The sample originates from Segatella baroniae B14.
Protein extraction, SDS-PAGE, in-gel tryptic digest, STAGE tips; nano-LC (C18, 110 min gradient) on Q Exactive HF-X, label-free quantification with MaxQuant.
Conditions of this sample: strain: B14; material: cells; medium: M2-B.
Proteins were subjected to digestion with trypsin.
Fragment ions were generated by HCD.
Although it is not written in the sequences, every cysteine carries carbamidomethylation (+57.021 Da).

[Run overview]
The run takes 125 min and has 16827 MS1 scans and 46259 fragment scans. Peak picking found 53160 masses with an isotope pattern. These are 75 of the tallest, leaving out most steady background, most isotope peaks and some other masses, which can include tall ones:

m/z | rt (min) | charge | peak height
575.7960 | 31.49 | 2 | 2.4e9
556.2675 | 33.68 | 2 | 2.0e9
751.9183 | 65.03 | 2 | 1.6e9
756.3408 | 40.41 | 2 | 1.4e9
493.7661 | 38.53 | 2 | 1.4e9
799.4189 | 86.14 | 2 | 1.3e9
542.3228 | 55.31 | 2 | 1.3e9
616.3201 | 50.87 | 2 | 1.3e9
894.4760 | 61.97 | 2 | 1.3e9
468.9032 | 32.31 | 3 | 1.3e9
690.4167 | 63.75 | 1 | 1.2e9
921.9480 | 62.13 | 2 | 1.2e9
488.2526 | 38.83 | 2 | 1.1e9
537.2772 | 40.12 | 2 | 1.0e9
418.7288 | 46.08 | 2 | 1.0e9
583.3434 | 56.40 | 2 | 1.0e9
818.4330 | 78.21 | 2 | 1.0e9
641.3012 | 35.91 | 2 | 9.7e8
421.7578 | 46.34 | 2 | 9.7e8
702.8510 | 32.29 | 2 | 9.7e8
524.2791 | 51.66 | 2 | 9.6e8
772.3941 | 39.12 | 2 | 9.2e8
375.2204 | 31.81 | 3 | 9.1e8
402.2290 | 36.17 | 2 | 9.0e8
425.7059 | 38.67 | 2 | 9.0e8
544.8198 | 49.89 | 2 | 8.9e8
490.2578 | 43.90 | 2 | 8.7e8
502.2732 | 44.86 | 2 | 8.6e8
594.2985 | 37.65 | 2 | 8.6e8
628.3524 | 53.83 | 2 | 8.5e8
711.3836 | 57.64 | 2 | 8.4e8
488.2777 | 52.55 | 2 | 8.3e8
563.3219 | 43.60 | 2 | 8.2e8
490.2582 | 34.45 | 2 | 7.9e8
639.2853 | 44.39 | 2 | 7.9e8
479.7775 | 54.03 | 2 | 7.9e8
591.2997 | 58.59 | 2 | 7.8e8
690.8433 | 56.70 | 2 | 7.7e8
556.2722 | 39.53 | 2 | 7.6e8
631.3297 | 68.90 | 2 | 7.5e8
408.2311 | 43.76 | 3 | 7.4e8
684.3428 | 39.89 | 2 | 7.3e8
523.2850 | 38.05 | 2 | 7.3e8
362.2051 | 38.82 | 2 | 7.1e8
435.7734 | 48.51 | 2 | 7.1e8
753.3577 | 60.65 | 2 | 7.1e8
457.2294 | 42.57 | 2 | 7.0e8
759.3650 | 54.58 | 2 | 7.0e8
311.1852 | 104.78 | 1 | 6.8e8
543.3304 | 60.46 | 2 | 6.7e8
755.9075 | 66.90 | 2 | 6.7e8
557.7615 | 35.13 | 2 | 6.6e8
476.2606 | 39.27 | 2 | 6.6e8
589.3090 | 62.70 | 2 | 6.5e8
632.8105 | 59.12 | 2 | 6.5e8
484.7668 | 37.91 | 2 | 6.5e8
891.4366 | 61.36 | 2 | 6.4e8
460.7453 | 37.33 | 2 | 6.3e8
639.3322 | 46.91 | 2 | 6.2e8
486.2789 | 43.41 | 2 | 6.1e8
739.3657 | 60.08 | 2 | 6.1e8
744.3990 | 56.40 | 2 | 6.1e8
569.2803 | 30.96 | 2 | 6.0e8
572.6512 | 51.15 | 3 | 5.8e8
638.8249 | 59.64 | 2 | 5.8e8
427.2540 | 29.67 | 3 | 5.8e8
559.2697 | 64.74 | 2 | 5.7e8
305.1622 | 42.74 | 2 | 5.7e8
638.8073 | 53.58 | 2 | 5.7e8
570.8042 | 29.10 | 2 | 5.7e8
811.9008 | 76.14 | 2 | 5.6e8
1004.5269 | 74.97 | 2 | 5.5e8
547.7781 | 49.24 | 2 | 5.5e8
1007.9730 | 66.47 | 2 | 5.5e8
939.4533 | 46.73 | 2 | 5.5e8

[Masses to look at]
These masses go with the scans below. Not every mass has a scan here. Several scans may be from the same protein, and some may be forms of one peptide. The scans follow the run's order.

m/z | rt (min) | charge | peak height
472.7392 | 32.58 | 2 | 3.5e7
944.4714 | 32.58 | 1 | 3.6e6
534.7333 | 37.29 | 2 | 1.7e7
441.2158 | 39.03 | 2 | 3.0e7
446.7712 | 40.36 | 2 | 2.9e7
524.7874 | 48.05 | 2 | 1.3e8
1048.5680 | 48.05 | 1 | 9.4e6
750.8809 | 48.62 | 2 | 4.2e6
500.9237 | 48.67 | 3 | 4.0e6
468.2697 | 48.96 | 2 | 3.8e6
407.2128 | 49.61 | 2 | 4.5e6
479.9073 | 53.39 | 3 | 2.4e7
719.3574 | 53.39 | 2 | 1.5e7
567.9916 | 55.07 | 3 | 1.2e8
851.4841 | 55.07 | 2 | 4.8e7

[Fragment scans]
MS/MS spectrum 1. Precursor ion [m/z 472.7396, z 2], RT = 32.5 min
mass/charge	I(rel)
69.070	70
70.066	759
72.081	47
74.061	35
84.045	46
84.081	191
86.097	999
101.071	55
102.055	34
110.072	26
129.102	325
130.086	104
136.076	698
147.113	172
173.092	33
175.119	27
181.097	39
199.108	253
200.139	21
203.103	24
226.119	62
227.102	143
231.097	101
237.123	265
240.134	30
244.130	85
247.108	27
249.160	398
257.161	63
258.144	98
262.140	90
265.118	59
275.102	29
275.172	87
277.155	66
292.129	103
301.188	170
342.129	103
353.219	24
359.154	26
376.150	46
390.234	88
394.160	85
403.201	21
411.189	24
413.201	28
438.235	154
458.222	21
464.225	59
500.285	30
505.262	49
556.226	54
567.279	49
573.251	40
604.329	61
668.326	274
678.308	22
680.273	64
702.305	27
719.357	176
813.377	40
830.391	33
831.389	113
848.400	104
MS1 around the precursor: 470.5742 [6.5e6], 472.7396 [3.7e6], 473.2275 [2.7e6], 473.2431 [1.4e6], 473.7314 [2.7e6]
Plausible peptides:
* IYTEYQK 99%
From: HIT family protein (PBR_0965, D8DXB8, Segatella baroniae)
What each peak is: 147.11: y1 +K, 275.17: y2 +Q, 438.24: y3 +Y, 567.28: y4 +E, 668.33: y5 +T, 831.39: y6 +Y, 277.16: b2 +IY, 129.10: y1-H2O, 130.09: y1-NH3, 257.16: y2-H2O, 258.14: y2-NH3, 813.38: y6-H2O, 249.16: a2, 464.23: precursor-NH3^2, 203.10: TE-CO internal, 231.10: TE internal, 237.12: YT-CO internal, 247.11: YT-H2O internal, 265.12: YT internal, 292.13: YQ internal, 376.15: YTE-H2O internal, 394.16: YTE internal, 74.06: imm. T, 84.05: imm. E-H2O, 84.08: imm. K-NH3, 86.10: imm. L/I, 101.07: imm. Q, 102.06: imm. E, 136.08: imm. Y

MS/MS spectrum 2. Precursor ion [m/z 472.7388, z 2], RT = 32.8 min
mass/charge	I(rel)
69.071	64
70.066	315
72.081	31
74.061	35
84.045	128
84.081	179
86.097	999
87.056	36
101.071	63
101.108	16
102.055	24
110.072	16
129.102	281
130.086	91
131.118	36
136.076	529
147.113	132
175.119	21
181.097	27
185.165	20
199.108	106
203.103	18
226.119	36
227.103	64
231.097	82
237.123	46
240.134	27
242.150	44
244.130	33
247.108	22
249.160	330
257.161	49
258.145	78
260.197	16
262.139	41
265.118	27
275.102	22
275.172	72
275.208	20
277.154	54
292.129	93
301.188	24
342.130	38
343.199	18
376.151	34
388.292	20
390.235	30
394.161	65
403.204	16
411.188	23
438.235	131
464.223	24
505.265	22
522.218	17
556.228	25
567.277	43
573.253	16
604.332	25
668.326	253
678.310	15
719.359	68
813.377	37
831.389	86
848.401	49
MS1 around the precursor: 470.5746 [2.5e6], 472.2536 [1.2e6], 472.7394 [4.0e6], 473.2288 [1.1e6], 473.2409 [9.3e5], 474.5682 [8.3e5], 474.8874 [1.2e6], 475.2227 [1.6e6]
The same precursor as scan 1 and at about the same time. Recurring here: scan 1's b2, y1, y2, y3, y4, y5 and y6.
Plausible peptides:
* IYTEYQK 99%
From: HIT family protein (PBR_0965, D8DXB8, Segatella baroniae)
What each peak is: 147.11: y1 +K, 275.17: y2 +Q, 438.24: y3 +Y, 567.28: y4 +E, 668.33: y5 +T, 831.39: y6 +Y, 277.15: b2 +IY, 129.10: y1-H2O, 130.09: y1-NH3, 257.16: y2-H2O, 258.15: y2-NH3, 813.38: y6-H2O, 249.16: a2, 464.22: precursor-NH3^2, 203.10: TE-CO internal, 231.10: TE internal, 237.12: YT-CO internal, 247.11: YT-H2O internal, 265.12: YT internal, 292.13: YQ internal, 376.15: YTE-H2O internal, 394.16: YTE internal, 522.22: TEYQ internal, 74.06: imm. T, 84.05: imm. E-H2O, 84.08: imm. K-NH3, 86.10: imm. L/I, 101.07: imm. Q, 101.11: imm. K, 102.06: imm. E, 136.08: imm. Y

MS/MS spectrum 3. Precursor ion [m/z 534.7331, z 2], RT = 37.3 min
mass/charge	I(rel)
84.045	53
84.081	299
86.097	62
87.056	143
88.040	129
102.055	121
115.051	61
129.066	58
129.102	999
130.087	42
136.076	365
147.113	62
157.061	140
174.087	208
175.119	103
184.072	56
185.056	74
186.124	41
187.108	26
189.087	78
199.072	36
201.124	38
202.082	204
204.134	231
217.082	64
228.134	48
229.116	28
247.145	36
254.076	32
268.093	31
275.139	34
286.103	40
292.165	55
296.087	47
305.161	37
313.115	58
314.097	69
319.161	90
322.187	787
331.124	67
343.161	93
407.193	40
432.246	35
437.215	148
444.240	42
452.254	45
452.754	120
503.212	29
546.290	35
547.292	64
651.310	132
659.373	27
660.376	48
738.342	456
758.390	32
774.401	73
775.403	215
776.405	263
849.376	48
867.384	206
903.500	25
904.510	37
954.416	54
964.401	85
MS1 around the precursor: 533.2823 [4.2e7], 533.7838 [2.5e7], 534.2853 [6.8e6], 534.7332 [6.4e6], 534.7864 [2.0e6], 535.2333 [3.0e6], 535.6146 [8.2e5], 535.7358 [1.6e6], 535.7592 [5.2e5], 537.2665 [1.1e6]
Plausible peptides:
* NSESDVDFR 99%
From: HIT family protein (PBR_0965, D8DXB8, Segatella baroniae)
What each peak is: 175.12: y1 +R, 322.19: y2 +F, 437.22: y3 +D, 651.31: y5 +DV, 738.34: y6 +S, 867.38: y7 +E, 954.42: y8 +S, 202.08: b2 +NS, 331.12: b3 +E, 305.16: y2-NH3, 849.38: y7-H2O, 184.07: b2-H2O, 185.06: b2-NH3, 313.12: b3-H2O, 314.10: b3-NH3, 87.06: a1, 174.09: a2, 84.05: imm. E-H2O, 88.04: imm. D, 102.06: imm. E

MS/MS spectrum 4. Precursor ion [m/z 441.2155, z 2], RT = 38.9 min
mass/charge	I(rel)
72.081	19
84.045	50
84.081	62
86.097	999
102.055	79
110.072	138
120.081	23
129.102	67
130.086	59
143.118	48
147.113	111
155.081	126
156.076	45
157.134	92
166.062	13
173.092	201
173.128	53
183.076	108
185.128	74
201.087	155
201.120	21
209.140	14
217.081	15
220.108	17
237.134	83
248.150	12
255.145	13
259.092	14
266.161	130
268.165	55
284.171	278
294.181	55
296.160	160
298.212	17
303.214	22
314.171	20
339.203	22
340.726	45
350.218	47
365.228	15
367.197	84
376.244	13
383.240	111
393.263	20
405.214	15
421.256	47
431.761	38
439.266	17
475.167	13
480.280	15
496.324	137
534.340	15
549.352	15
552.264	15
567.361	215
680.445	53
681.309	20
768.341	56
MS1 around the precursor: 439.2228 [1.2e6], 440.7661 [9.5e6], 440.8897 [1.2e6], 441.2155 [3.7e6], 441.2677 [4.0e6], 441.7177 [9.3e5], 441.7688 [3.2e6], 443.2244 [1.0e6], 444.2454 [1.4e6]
Plausible peptides:
* LSEEEFK 99%
From: HIT family protein (PBR_0965, D8DXB8, Segatella baroniae)
What each peak is: 147.11: y1 +K, 294.18: y2 +F, 552.26: y4 +EE, 681.31: y5 +E, 768.34: y6 +S, 129.10: y1-H2O, 130.09: y1-NH3, 405.21: y3-H2O, 173.13: a2, 475.17: SEEE internal, 84.05: imm. E-H2O, 84.08: imm. K-NH3, 86.10: imm. L/I, 102.06: imm. E, 120.08: imm. F
Probable co-eluting peptide: EALALVHK, 2+, precursor 440.77. Ions: 201.09: b2, 284.17: y2, 314.17: b3, 383.24: y3, 496.32: y4, 567.36: y5, 680.45: y6

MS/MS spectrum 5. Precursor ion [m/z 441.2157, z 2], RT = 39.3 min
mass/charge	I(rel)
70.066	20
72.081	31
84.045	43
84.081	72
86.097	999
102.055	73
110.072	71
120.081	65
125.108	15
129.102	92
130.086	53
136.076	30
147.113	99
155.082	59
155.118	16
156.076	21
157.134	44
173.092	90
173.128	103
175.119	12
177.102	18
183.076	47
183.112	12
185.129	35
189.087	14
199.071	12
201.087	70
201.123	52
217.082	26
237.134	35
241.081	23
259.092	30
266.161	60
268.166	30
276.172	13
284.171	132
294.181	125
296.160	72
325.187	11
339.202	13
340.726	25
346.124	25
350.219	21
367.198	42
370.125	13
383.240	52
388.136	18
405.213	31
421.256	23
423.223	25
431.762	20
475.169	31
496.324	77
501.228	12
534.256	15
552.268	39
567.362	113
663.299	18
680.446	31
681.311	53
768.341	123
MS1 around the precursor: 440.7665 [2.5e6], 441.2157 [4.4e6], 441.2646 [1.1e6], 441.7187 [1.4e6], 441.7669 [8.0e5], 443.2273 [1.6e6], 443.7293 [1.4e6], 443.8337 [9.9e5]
The same precursor as scan 4 and at about the same time. The peaks in common include scan 4's y1, y2, y4, y5 and y6.
Plausible peptides:
* LSEEEFK 99%
From: HIT family protein (PBR_0965, D8DXB8, Segatella baroniae)
What each peak is: 147.11: y1 +K, 294.18: y2 +F, 423.22: y3 +E, 552.27: y4 +E, 681.31: y5 +E, 768.34: y6 +S, 201.12: b2 +LS, 129.10: y1-H2O, 130.09: y1-NH3, 276.17: y2-H2O, 405.21: y3-H2O, 534.26: y4-H2O, 663.30: y5-H2O, 183.11: b2-H2O, 173.13: a2, 189.09: SE-CO internal, 199.07: SE-H2O internal, 217.08: SE internal, 241.08: EE-H2O internal, 259.09: EE internal, 346.12: SEE internal, 370.13: EEE-H2O internal, 388.14: EEE internal, 475.17: SEEE internal, 84.05: imm. E-H2O, 84.08: imm. K-NH3, 86.10: imm. L/I, 102.06: imm. E, 120.08: imm. F
Probable co-eluting peptide: EALALVHK, 2+, precursor 440.77. Ions: 201.09: b2, 284.17: y2, 383.24: y3, 496.32: y4, 567.36: y5, 680.45: y6

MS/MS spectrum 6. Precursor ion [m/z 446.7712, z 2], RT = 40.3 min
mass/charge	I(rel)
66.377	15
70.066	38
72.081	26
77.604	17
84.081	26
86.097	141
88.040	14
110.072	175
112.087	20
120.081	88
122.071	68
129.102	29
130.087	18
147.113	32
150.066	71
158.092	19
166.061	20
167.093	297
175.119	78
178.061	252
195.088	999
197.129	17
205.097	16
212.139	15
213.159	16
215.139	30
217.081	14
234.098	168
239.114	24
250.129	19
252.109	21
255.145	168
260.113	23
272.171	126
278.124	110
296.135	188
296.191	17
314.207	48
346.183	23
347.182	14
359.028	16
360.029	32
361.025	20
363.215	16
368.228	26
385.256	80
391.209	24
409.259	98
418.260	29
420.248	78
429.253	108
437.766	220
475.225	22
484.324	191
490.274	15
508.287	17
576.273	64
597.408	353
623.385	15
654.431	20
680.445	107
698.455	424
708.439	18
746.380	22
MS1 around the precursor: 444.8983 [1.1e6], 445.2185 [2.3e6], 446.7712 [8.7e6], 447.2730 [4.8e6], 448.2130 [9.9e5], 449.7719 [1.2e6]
Plausible peptides:
* GHTLVIPR 99%
From: HIT family protein (PBR_0965, D8DXB8, Segatella baroniae)
What each peak is: 175.12: y1 +R, 272.17: y2 +P, 385.26: y3 +I, 484.32: y4 +V, 597.41: y5 +L, 698.46: y6 +T, 418.26: y7^2 +H, 195.09: b2 +GH, 296.14: b3 +T, 508.29: b5 +LV, 158.09: y1-NH3, 255.15: y2-NH3, 368.23: y3-NH3, 680.45: y6-H2O, 409.26: y7-H2O^2, 278.12: b3-H2O, 391.21: b4-H2O, 490.27: b5-H2O, 167.09: a2, 437.77: precursor-H2O^2, 197.13: TL-H2O internal, 213.16: LV internal, 215.14: TL internal, 239.11: HT internal, 314.21: TLV internal, 70.07: imm. P, 72.08: imm. V, 86.10: imm. L/I, 110.07: imm. H, 112.09: imm. R-NH3

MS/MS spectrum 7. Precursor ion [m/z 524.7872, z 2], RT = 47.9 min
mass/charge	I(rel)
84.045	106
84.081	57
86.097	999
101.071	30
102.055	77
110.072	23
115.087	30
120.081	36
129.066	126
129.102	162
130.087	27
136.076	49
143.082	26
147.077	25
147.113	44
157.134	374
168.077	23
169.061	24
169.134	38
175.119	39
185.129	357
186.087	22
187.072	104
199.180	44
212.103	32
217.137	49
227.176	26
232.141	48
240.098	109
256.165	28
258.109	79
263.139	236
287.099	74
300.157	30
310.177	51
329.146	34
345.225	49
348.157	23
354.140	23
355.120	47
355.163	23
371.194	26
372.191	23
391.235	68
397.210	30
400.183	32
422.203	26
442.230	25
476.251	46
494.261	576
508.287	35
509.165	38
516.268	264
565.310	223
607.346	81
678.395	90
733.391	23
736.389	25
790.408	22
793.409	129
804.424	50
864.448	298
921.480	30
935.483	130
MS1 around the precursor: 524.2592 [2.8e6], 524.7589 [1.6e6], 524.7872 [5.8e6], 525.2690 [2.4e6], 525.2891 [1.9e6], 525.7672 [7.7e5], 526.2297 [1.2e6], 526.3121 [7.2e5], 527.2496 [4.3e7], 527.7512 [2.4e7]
Plausible peptides:
* IAAGEIPSYK 99%
From: HIT family protein (PBR_0965, D8DXB8, Segatella baroniae)
What each peak is: 147.11: y1 +K, 310.18: y2 +Y, 397.21: y3 +S, 494.26: y4 +P, 607.35: y5 +I, 736.39: y6 +E, 793.41: y7 +G, 864.45: y8 +A, 935.48: y9 +A, 185.13: b2 +IA, 256.17: b3 +A, 442.23: b5 +GE, 129.10: y1-H2O, 130.09: y1-NH3, 476.25: y4-H2O, 157.13: a2, 101.07: AG-CO internal, 115.09: AA-CO internal, 129.07: AG internal, 143.08: AA internal, 169.06: GE-H2O internal, 187.07: GE internal, 240.10: AGE-H2O internal, 258.11: AGE internal, 300.16: GEI internal, 329.15: AAGE internal, 348.16: PSY internal, 371.19: AGEI internal, 84.05: imm. E-H2O, 84.08: imm. K-NH3, 86.10: imm. L/I, 102.06: imm. E, 136.08: imm. Y
Probable co-eluting peptide: QGGELGYIGR, 2+, precursor 525.27. Ions: 175.12: y1, 186.09: b2, 232.14: y2, 345.23: y3, 508.29: y4, 565.31: y5, 678.40: y6, 921.48: y9

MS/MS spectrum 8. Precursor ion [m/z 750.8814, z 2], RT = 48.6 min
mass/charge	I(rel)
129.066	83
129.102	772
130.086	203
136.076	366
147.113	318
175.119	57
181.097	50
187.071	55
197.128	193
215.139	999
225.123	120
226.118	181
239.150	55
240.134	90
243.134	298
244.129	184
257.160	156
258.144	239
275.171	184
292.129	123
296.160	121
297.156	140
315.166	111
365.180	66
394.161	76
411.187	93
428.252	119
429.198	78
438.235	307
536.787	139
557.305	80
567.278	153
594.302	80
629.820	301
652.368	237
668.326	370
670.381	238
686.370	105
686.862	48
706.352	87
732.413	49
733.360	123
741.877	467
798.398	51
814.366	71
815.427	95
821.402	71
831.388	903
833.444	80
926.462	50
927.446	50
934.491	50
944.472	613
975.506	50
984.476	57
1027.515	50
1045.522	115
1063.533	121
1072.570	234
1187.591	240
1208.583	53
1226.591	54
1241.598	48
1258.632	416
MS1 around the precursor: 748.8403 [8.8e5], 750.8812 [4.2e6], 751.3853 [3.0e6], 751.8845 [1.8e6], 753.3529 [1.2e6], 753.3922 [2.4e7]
Against scan 1, this peptide measures about 556.28 Da heavier. The peaks in common include scan 1's y1, y2, y3, y4, y5 and y6. Shifted by that mass: scan 1's b2 to 833.44 (b7 here).
Plausible peptides:
* EIADKIYTEYQK 99%
From: HIT family protein (PBR_0965, D8DXB8, Segatella baroniae)
What each peak is: 147.11: y1 +K, 275.17: y2 +Q, 438.24: y3 +Y, 567.28: y4 +E, 668.33: y5 +T, 831.39: y6 +Y, 944.47: y7 +I, 1072.57: y8 +K, 536.79: y8^2, 1187.59: y9 +D, 594.30: y9^2, 1258.63: y10 +A, 629.82: y10^2, 243.13: b2 +EI, 429.20: b4 +AD, 670.38: b6 +KI, 833.44: b7 +Y, 934.49: b8 +T, 1063.53: b9 +E, 1226.59: b10 +Y, 129.10: y1-H2O, 130.09: y1-NH3, 257.16: y2-H2O, 258.14: y2-NH3, 814.37: y6-NH3, 926.46: y7-H2O, 927.45: y7-NH3, 1241.60: y10-NH3, 225.12: b2-H2O, 296.16: b3-H2O, 411.19: b4-H2O, 652.37: b6-H2O, 815.43: b7-H2O, 1045.52: b9-H2O, 1208.58: b10-H2O, 215.14: a2, 741.88: precursor-H2O^2, 187.07: AD internal, 244.13: DK internal, 292.13: YQ internal, 315.17: ADK internal, 394.16: YTE internal, 428.25: IADK internal, 136.08: imm. Y

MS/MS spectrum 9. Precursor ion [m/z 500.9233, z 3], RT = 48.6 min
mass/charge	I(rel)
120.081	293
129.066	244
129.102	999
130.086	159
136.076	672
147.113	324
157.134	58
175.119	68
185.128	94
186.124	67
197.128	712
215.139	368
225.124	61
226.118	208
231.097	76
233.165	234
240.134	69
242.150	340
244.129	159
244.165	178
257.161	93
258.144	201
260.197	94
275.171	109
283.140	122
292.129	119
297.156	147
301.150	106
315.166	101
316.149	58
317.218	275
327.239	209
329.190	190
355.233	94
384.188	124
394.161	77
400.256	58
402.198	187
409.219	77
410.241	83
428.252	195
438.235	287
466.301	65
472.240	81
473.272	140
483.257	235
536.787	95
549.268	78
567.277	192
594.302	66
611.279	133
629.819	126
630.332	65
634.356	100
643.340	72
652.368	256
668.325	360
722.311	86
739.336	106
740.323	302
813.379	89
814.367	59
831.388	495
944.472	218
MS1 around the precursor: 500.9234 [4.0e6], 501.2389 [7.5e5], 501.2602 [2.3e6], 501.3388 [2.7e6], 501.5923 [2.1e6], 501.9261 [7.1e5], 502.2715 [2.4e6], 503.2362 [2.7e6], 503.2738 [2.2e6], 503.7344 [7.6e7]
The same neutral mass as scan 8, in a different charge state and at about the same time. Recurring here: scan 8's y3, y4, y5, y6, y7, y8^2, y9^2 and y10^2.
Plausible peptides:
* EIADKIYTEYQK 99%
From: HIT family protein (PBR_0965, D8DXB8, Segatella baroniae)
What each peak is: 147.11: y1 +K, 275.17: y2 +Q, 438.24: y3 +Y, 567.28: y4 +E, 668.33: y5 +T, 831.39: y6 +Y, 944.47: y7 +I, 536.79: y8^2 +K, 594.30: y9^2 +D, 629.82: y10^2 +A, 129.10: y1-H2O, 130.09: y1-NH3, 257.16: y2-H2O, 258.14: y2-NH3, 549.27: y4-H2O, 813.38: y6-H2O, 814.37: y6-NH3, 225.12: b2-H2O, 652.37: b6-H2O, 215.14: a2, 315.17: ADK internal, 394.16: YTE internal, 428.25: IADK internal, 136.08: imm. Y

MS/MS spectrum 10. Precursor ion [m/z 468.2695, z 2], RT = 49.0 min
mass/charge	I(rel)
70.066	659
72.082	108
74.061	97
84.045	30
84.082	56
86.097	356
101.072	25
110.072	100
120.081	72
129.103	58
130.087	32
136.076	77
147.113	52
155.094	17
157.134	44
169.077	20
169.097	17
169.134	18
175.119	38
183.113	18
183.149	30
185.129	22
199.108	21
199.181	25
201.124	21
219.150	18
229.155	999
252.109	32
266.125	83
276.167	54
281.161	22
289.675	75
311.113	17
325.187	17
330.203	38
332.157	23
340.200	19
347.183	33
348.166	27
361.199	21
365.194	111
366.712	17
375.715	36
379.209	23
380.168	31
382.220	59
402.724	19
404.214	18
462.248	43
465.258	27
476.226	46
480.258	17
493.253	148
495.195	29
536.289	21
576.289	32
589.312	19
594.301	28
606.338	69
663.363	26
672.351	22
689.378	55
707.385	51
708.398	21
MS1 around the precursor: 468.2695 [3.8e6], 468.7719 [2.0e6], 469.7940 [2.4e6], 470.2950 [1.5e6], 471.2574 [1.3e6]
Plausible peptides:
* LNHQITPL 99%
From: Large ribosomal subunit protein uL29 (rpmC, D8E053, Segatella baroniae)
What each peak is: 229.16: y2 +PL, 330.20: y3 +T, 365.19: b3 +LNH, 493.25: b4 +Q, 606.34: b5 +I, 707.39: b6 +T, 402.72: b7^2 +P, 347.18: b3-H2O, 348.17: b3-NH3, 476.23: b4-NH3, 589.31: b5-NH3, 689.38: b6-H2O, 465.26: a4, 199.11: TP internal, 252.11: NH internal, 266.13: HQ internal, 379.21: HQI internal, 380.17: NHQ internal, 480.26: HQIT internal, 70.07: imm. P, 74.06: imm. T, 84.05: imm. Q-NH3, 86.10: imm. L/I, 101.07: imm. Q, 110.07: imm. H

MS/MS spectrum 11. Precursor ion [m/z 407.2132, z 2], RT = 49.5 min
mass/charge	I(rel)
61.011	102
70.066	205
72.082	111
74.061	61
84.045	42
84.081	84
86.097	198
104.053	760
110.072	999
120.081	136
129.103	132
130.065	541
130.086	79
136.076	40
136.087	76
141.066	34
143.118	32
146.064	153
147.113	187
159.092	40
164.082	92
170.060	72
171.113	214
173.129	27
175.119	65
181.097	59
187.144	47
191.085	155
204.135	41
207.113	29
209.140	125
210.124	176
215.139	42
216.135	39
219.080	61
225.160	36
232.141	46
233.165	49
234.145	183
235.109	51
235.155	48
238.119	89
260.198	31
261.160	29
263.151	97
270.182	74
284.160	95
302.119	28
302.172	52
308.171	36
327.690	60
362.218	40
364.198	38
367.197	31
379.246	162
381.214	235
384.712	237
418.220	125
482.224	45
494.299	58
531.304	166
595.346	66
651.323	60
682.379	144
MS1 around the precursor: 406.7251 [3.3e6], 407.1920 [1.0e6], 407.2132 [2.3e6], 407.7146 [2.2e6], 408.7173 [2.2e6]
Plausible peptides:
* MSTIFSK 99%
From: HIT family protein (PBR_0965, D8DXB8, Segatella baroniae)
What each peak is: 147.11: y1 +K, 234.15: y2 +S, 381.21: y3 +F, 494.30: y4 +I, 595.35: y5 +T, 682.38: y6 +S, 219.08: b2 +MS, 129.10: y1-H2O, 130.09: y1-NH3, 216.14: y2-H2O, 302.12: b3-H2O, 191.09: a2, 284.16: STI-H2O internal, 302.17: STI internal, 74.06: imm. T, 84.08: imm. K-NH3, 86.10: imm. L/I, 104.05: imm. M, 120.08: imm. F

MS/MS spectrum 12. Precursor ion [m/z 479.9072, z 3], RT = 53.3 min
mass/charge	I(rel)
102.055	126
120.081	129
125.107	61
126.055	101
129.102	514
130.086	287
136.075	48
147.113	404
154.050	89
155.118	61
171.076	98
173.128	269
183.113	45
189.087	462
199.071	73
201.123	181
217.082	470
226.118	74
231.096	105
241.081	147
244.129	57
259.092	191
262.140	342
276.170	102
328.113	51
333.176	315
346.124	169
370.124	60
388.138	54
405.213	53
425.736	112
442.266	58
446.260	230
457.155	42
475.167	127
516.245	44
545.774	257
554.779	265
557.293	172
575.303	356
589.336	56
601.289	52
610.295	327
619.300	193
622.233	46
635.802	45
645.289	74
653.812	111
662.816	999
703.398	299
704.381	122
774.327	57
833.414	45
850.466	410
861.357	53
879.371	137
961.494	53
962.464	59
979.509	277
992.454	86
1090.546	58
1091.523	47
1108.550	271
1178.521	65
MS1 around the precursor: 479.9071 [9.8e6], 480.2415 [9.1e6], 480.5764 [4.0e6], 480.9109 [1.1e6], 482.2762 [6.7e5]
Compared with scan 5, this peptide measures about 556.28 Da heavier. The peaks in common include that scan's b2 and y1. Moved by the same mass: scan 5's y2 to 850.47 (y7 here), y3 to 979.51 (y8 here), y4 to 1108.55 (y9 here).
Plausible peptides:
* LSEEEFKEIADK 99%
From: HIT family protein (PBR_0965, D8DXB8, Segatella baroniae)
What each peak is: 147.11: y1 +K, 262.14: y2 +D, 333.18: y3 +A, 446.26: y4 +I, 575.30: y5 +E, 703.40: y6 +K, 850.47: y7 +F, 425.74: y7^2, 979.51: y8 +E, 1108.55: y9 +E, 554.78: y9^2, 619.30: y10^2 +E, 662.82: y11^2 +S, 201.12: b2 +LS, 992.45: b8, 129.10: y1-H2O, 130.09: y1-NH3, 244.13: y2-H2O, 557.29: y5-H2O, 961.49: y8-H2O, 1090.55: y9-H2O, 1091.52: y9-NH3, 545.77: y9-H2O^2, 610.30: y10-H2O^2, 653.81: y11-H2O^2, 183.11: b2-H2O, 173.13: a2, 189.09: SE-CO internal, 199.07: SE-H2O internal, 217.08: SE internal, 231.10: EE-CO internal, 241.08: EE-H2O internal, 259.09: EE internal, 276.17: FK internal, 328.11: SEE-H2O internal, 346.12: SEE internal, 370.12: EEE-H2O internal, 388.14: EEE internal, 405.21: EFK internal, 442.27: KEIA internal, 475.17: SEEE internal, 102.06: imm. E, 120.08: imm. F

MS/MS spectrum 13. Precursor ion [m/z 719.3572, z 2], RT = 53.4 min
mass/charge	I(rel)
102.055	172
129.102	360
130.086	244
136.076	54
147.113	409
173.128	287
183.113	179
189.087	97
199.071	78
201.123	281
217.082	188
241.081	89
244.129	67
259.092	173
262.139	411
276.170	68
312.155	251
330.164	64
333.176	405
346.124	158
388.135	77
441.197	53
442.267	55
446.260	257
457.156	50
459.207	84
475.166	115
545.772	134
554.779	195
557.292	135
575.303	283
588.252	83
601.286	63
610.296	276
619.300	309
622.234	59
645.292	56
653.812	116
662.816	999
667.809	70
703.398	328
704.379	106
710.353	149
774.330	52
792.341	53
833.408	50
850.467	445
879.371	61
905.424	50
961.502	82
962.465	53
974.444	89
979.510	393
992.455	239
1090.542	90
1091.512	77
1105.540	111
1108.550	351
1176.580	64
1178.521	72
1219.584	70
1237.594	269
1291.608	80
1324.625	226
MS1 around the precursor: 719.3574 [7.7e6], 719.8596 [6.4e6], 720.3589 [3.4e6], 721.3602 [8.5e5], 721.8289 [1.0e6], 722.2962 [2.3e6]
Same neutral mass as scan 12, in a different charge state and at about the same time. Shared peaks include that scan's y5, y6, y7, y8, y9, y9^2, y10^2 and y11^2.
Plausible peptides:
* LSEEEFKEIADK 99%
From: HIT family protein (PBR_0965, D8DXB8, Segatella baroniae)
What each peak is: 147.11: y1 +K, 262.14: y2 +D, 333.18: y3 +A, 446.26: y4 +I, 575.30: y5 +E, 703.40: y6 +K, 850.47: y7 +F, 979.51: y8 +E, 1108.55: y9 +E, 554.78: y9^2, 1237.59: y10 +E, 619.30: y10^2, 1324.63: y11 +S, 662.82: y11^2, 201.12: b2 +LS, 330.16: b3 +E, 459.21: b4 +E, 588.25: b5 +E, 992.46: b8 +FKE, 1105.54: b9 +I, 1176.58: b10 +A, 1291.61: b11 +D, 129.10: y1-H2O, 130.09: y1-NH3, 244.13: y2-H2O, 557.29: y5-H2O, 961.50: y8-H2O, 1090.54: y9-H2O, 545.77: y9-H2O^2, 1219.58: y10-H2O, 610.30: y10-H2O^2, 653.81: y11-H2O^2, 183.11: b2-H2O, 312.16: b3-H2O, 441.20: b4-H2O, 974.44: b8-H2O, 173.13: a2, 710.35: precursor-H2O^2, 189.09: SE-CO internal, 199.07: SE-H2O internal, 217.08: SE internal, 241.08: EE-H2O internal, 259.09: EE internal, 276.17: FK internal, 346.12: SEE internal, 388.14: EEE internal, 442.27: KEIA internal, 475.17: SEEE internal, 102.06: imm. E

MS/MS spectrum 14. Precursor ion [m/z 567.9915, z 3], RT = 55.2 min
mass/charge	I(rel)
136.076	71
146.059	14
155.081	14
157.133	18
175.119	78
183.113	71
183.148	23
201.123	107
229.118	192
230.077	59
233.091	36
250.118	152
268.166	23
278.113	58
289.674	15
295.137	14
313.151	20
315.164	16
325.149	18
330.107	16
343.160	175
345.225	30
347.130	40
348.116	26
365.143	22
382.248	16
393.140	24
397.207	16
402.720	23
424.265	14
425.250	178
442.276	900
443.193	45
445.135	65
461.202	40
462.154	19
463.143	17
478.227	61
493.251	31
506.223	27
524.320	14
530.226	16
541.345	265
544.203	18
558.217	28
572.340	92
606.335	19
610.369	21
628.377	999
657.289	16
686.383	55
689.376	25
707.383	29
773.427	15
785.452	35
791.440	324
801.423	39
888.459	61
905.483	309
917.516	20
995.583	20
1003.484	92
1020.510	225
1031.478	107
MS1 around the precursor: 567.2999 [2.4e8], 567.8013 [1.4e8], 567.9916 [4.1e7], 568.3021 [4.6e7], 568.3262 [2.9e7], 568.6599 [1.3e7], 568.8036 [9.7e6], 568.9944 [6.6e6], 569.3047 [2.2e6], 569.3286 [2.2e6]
Relative to scan 10, this peptide measures about 766.43 Da heavier. Recurring here: that scan's b4, b5, b6 and b7^2. Moved by the same mass: that scan's y2 to 995.58 (y9 here).
Plausible peptides:
* LNHQITPLVNPSQIK 90%
From: Large ribosomal subunit protein uL29 (rpmC, D8E053, Segatella baroniae)
What each peak is: 572.34: y5, 686.38: y6 +N, 785.45: y7 +V, 995.58: y9 +PL, 493.25: b4, 606.34: b5 +I, 707.38: b6 +T, 402.72: b7^2 +P, 917.52: b8 +L, 689.38: b6-H2O
Probable co-eluting peptide: LDNYSVPGLR, 2+, precursor 567.30. Ions: 175.12: y1, 229.12: b2, 343.16: b3, 345.23: y3, 442.28: y4, 506.22: b4, 541.35: y5, 628.38: y6, 791.44: y7, 905.48: y8, 1020.51: y9

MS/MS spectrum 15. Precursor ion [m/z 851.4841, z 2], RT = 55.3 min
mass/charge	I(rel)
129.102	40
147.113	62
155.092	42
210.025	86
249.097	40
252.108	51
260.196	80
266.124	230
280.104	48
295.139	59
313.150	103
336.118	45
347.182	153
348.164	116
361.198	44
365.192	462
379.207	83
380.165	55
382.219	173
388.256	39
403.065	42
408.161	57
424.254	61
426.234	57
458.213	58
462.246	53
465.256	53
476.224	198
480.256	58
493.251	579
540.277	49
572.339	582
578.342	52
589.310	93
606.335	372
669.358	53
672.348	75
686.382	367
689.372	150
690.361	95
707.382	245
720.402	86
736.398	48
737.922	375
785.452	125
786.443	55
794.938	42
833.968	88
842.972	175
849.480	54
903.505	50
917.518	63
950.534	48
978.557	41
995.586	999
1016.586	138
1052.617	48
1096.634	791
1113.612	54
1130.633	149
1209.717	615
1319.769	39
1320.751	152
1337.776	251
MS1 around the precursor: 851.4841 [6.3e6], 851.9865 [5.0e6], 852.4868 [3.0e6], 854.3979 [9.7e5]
The same neutral mass as scan 14, in a different charge state and at about the same time. Shared peaks include that scan's b4, b5, b6, b8, y5, y6, y7 and y9.
Plausible peptides:
* LNHQITPLVNPSQIK 99%
From: Large ribosomal subunit protein uL29 (rpmC, D8E053, Segatella baroniae)
What each peak is: 147.11: y1 +K, 260.20: y2 +I, 388.26: y3 +Q, 572.34: y5 +PS, 686.38: y6 +N, 785.45: y7 +V, 995.59: y9 +PL, 1096.63: y10 +T, 1209.72: y11 +I, 1337.78: y12 +Q, 737.92: y13^2 +H, 794.94: y14^2 +N, 365.19: b3 +LNH, 493.25: b4 +Q, 606.34: b5 +I, 707.38: b6 +T, 917.52: b8 +PL, 1016.59: b9 +V, 1130.63: b10 +N, 129.10: y1-H2O, 669.36: y6-NH3, 978.56: y9-NH3, 1319.77: y12-H2O, 1320.75: y12-NH3, 347.18: b3-H2O, 348.16: b3-NH3, 476.22: b4-NH3, 589.31: b5-NH3, 689.37: b6-H2O, 690.36: b6-NH3, 1113.61: b10-NH3, 465.26: a4, 578.34: a5, 842.97: precursor-NH3^2, 252.11: NH internal, 266.12: HQ internal, 295.14: PSQ-H2O internal, 313.15: PSQ internal, 379.21: HQI internal, 380.17: NHQ internal, 424.25: PLVN internal, 426.23: PSQI internal, 480.26: HQIT internal

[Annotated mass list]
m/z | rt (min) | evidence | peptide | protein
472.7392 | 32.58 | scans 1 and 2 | IYTEYQK | HIT family protein (D8DXB8)
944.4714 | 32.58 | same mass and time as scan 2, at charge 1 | IYTEYQK | HIT family protein (D8DXB8)
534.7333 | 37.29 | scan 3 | NSESDVDFR | HIT family protein (D8DXB8)
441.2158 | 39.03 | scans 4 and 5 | LSEEEFK | HIT family protein (D8DXB8)
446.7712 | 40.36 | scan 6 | GHTLVIPR | HIT family protein (D8DXB8)
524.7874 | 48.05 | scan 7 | IAAGEIPSYK | HIT family protein (D8DXB8)
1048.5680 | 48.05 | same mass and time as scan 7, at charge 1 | IAAGEIPSYK | HIT family protein (D8DXB8)
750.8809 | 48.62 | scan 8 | EIADKIYTEYQK | HIT family protein (D8DXB8)
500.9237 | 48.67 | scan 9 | EIADKIYTEYQK | HIT family protein (D8DXB8)
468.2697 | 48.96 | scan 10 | LNHQITPL | rpmC
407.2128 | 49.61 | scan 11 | MSTIFSK | HIT family protein (D8DXB8)
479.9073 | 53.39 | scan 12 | LSEEEFKEIADK | HIT family protein (D8DXB8)
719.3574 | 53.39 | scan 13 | LSEEEFKEIADK | HIT family protein (D8DXB8)
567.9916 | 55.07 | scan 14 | LNHQITPLVNPSQIK | rpmC
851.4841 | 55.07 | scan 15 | LNHQITPLVNPSQIK | rpmC

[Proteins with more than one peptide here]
- Scans 1, 2, 3, 4, 5, 6, 7, 8, 9, 11, 12 and 13: 8 peptides of HIT family protein (PBR_0965, D8DXB8, Segatella baroniae). These scans cover residues 1-17, 36-43, 100-108 and 114-132 of its 134 residues.
- Scans 10, 14 and 15: 2 peptides of Large ribosomal subunit protein uL29 (rpmC, D8E053, Segatella baroniae). These scans cover residues 30-44 of its 64 residues.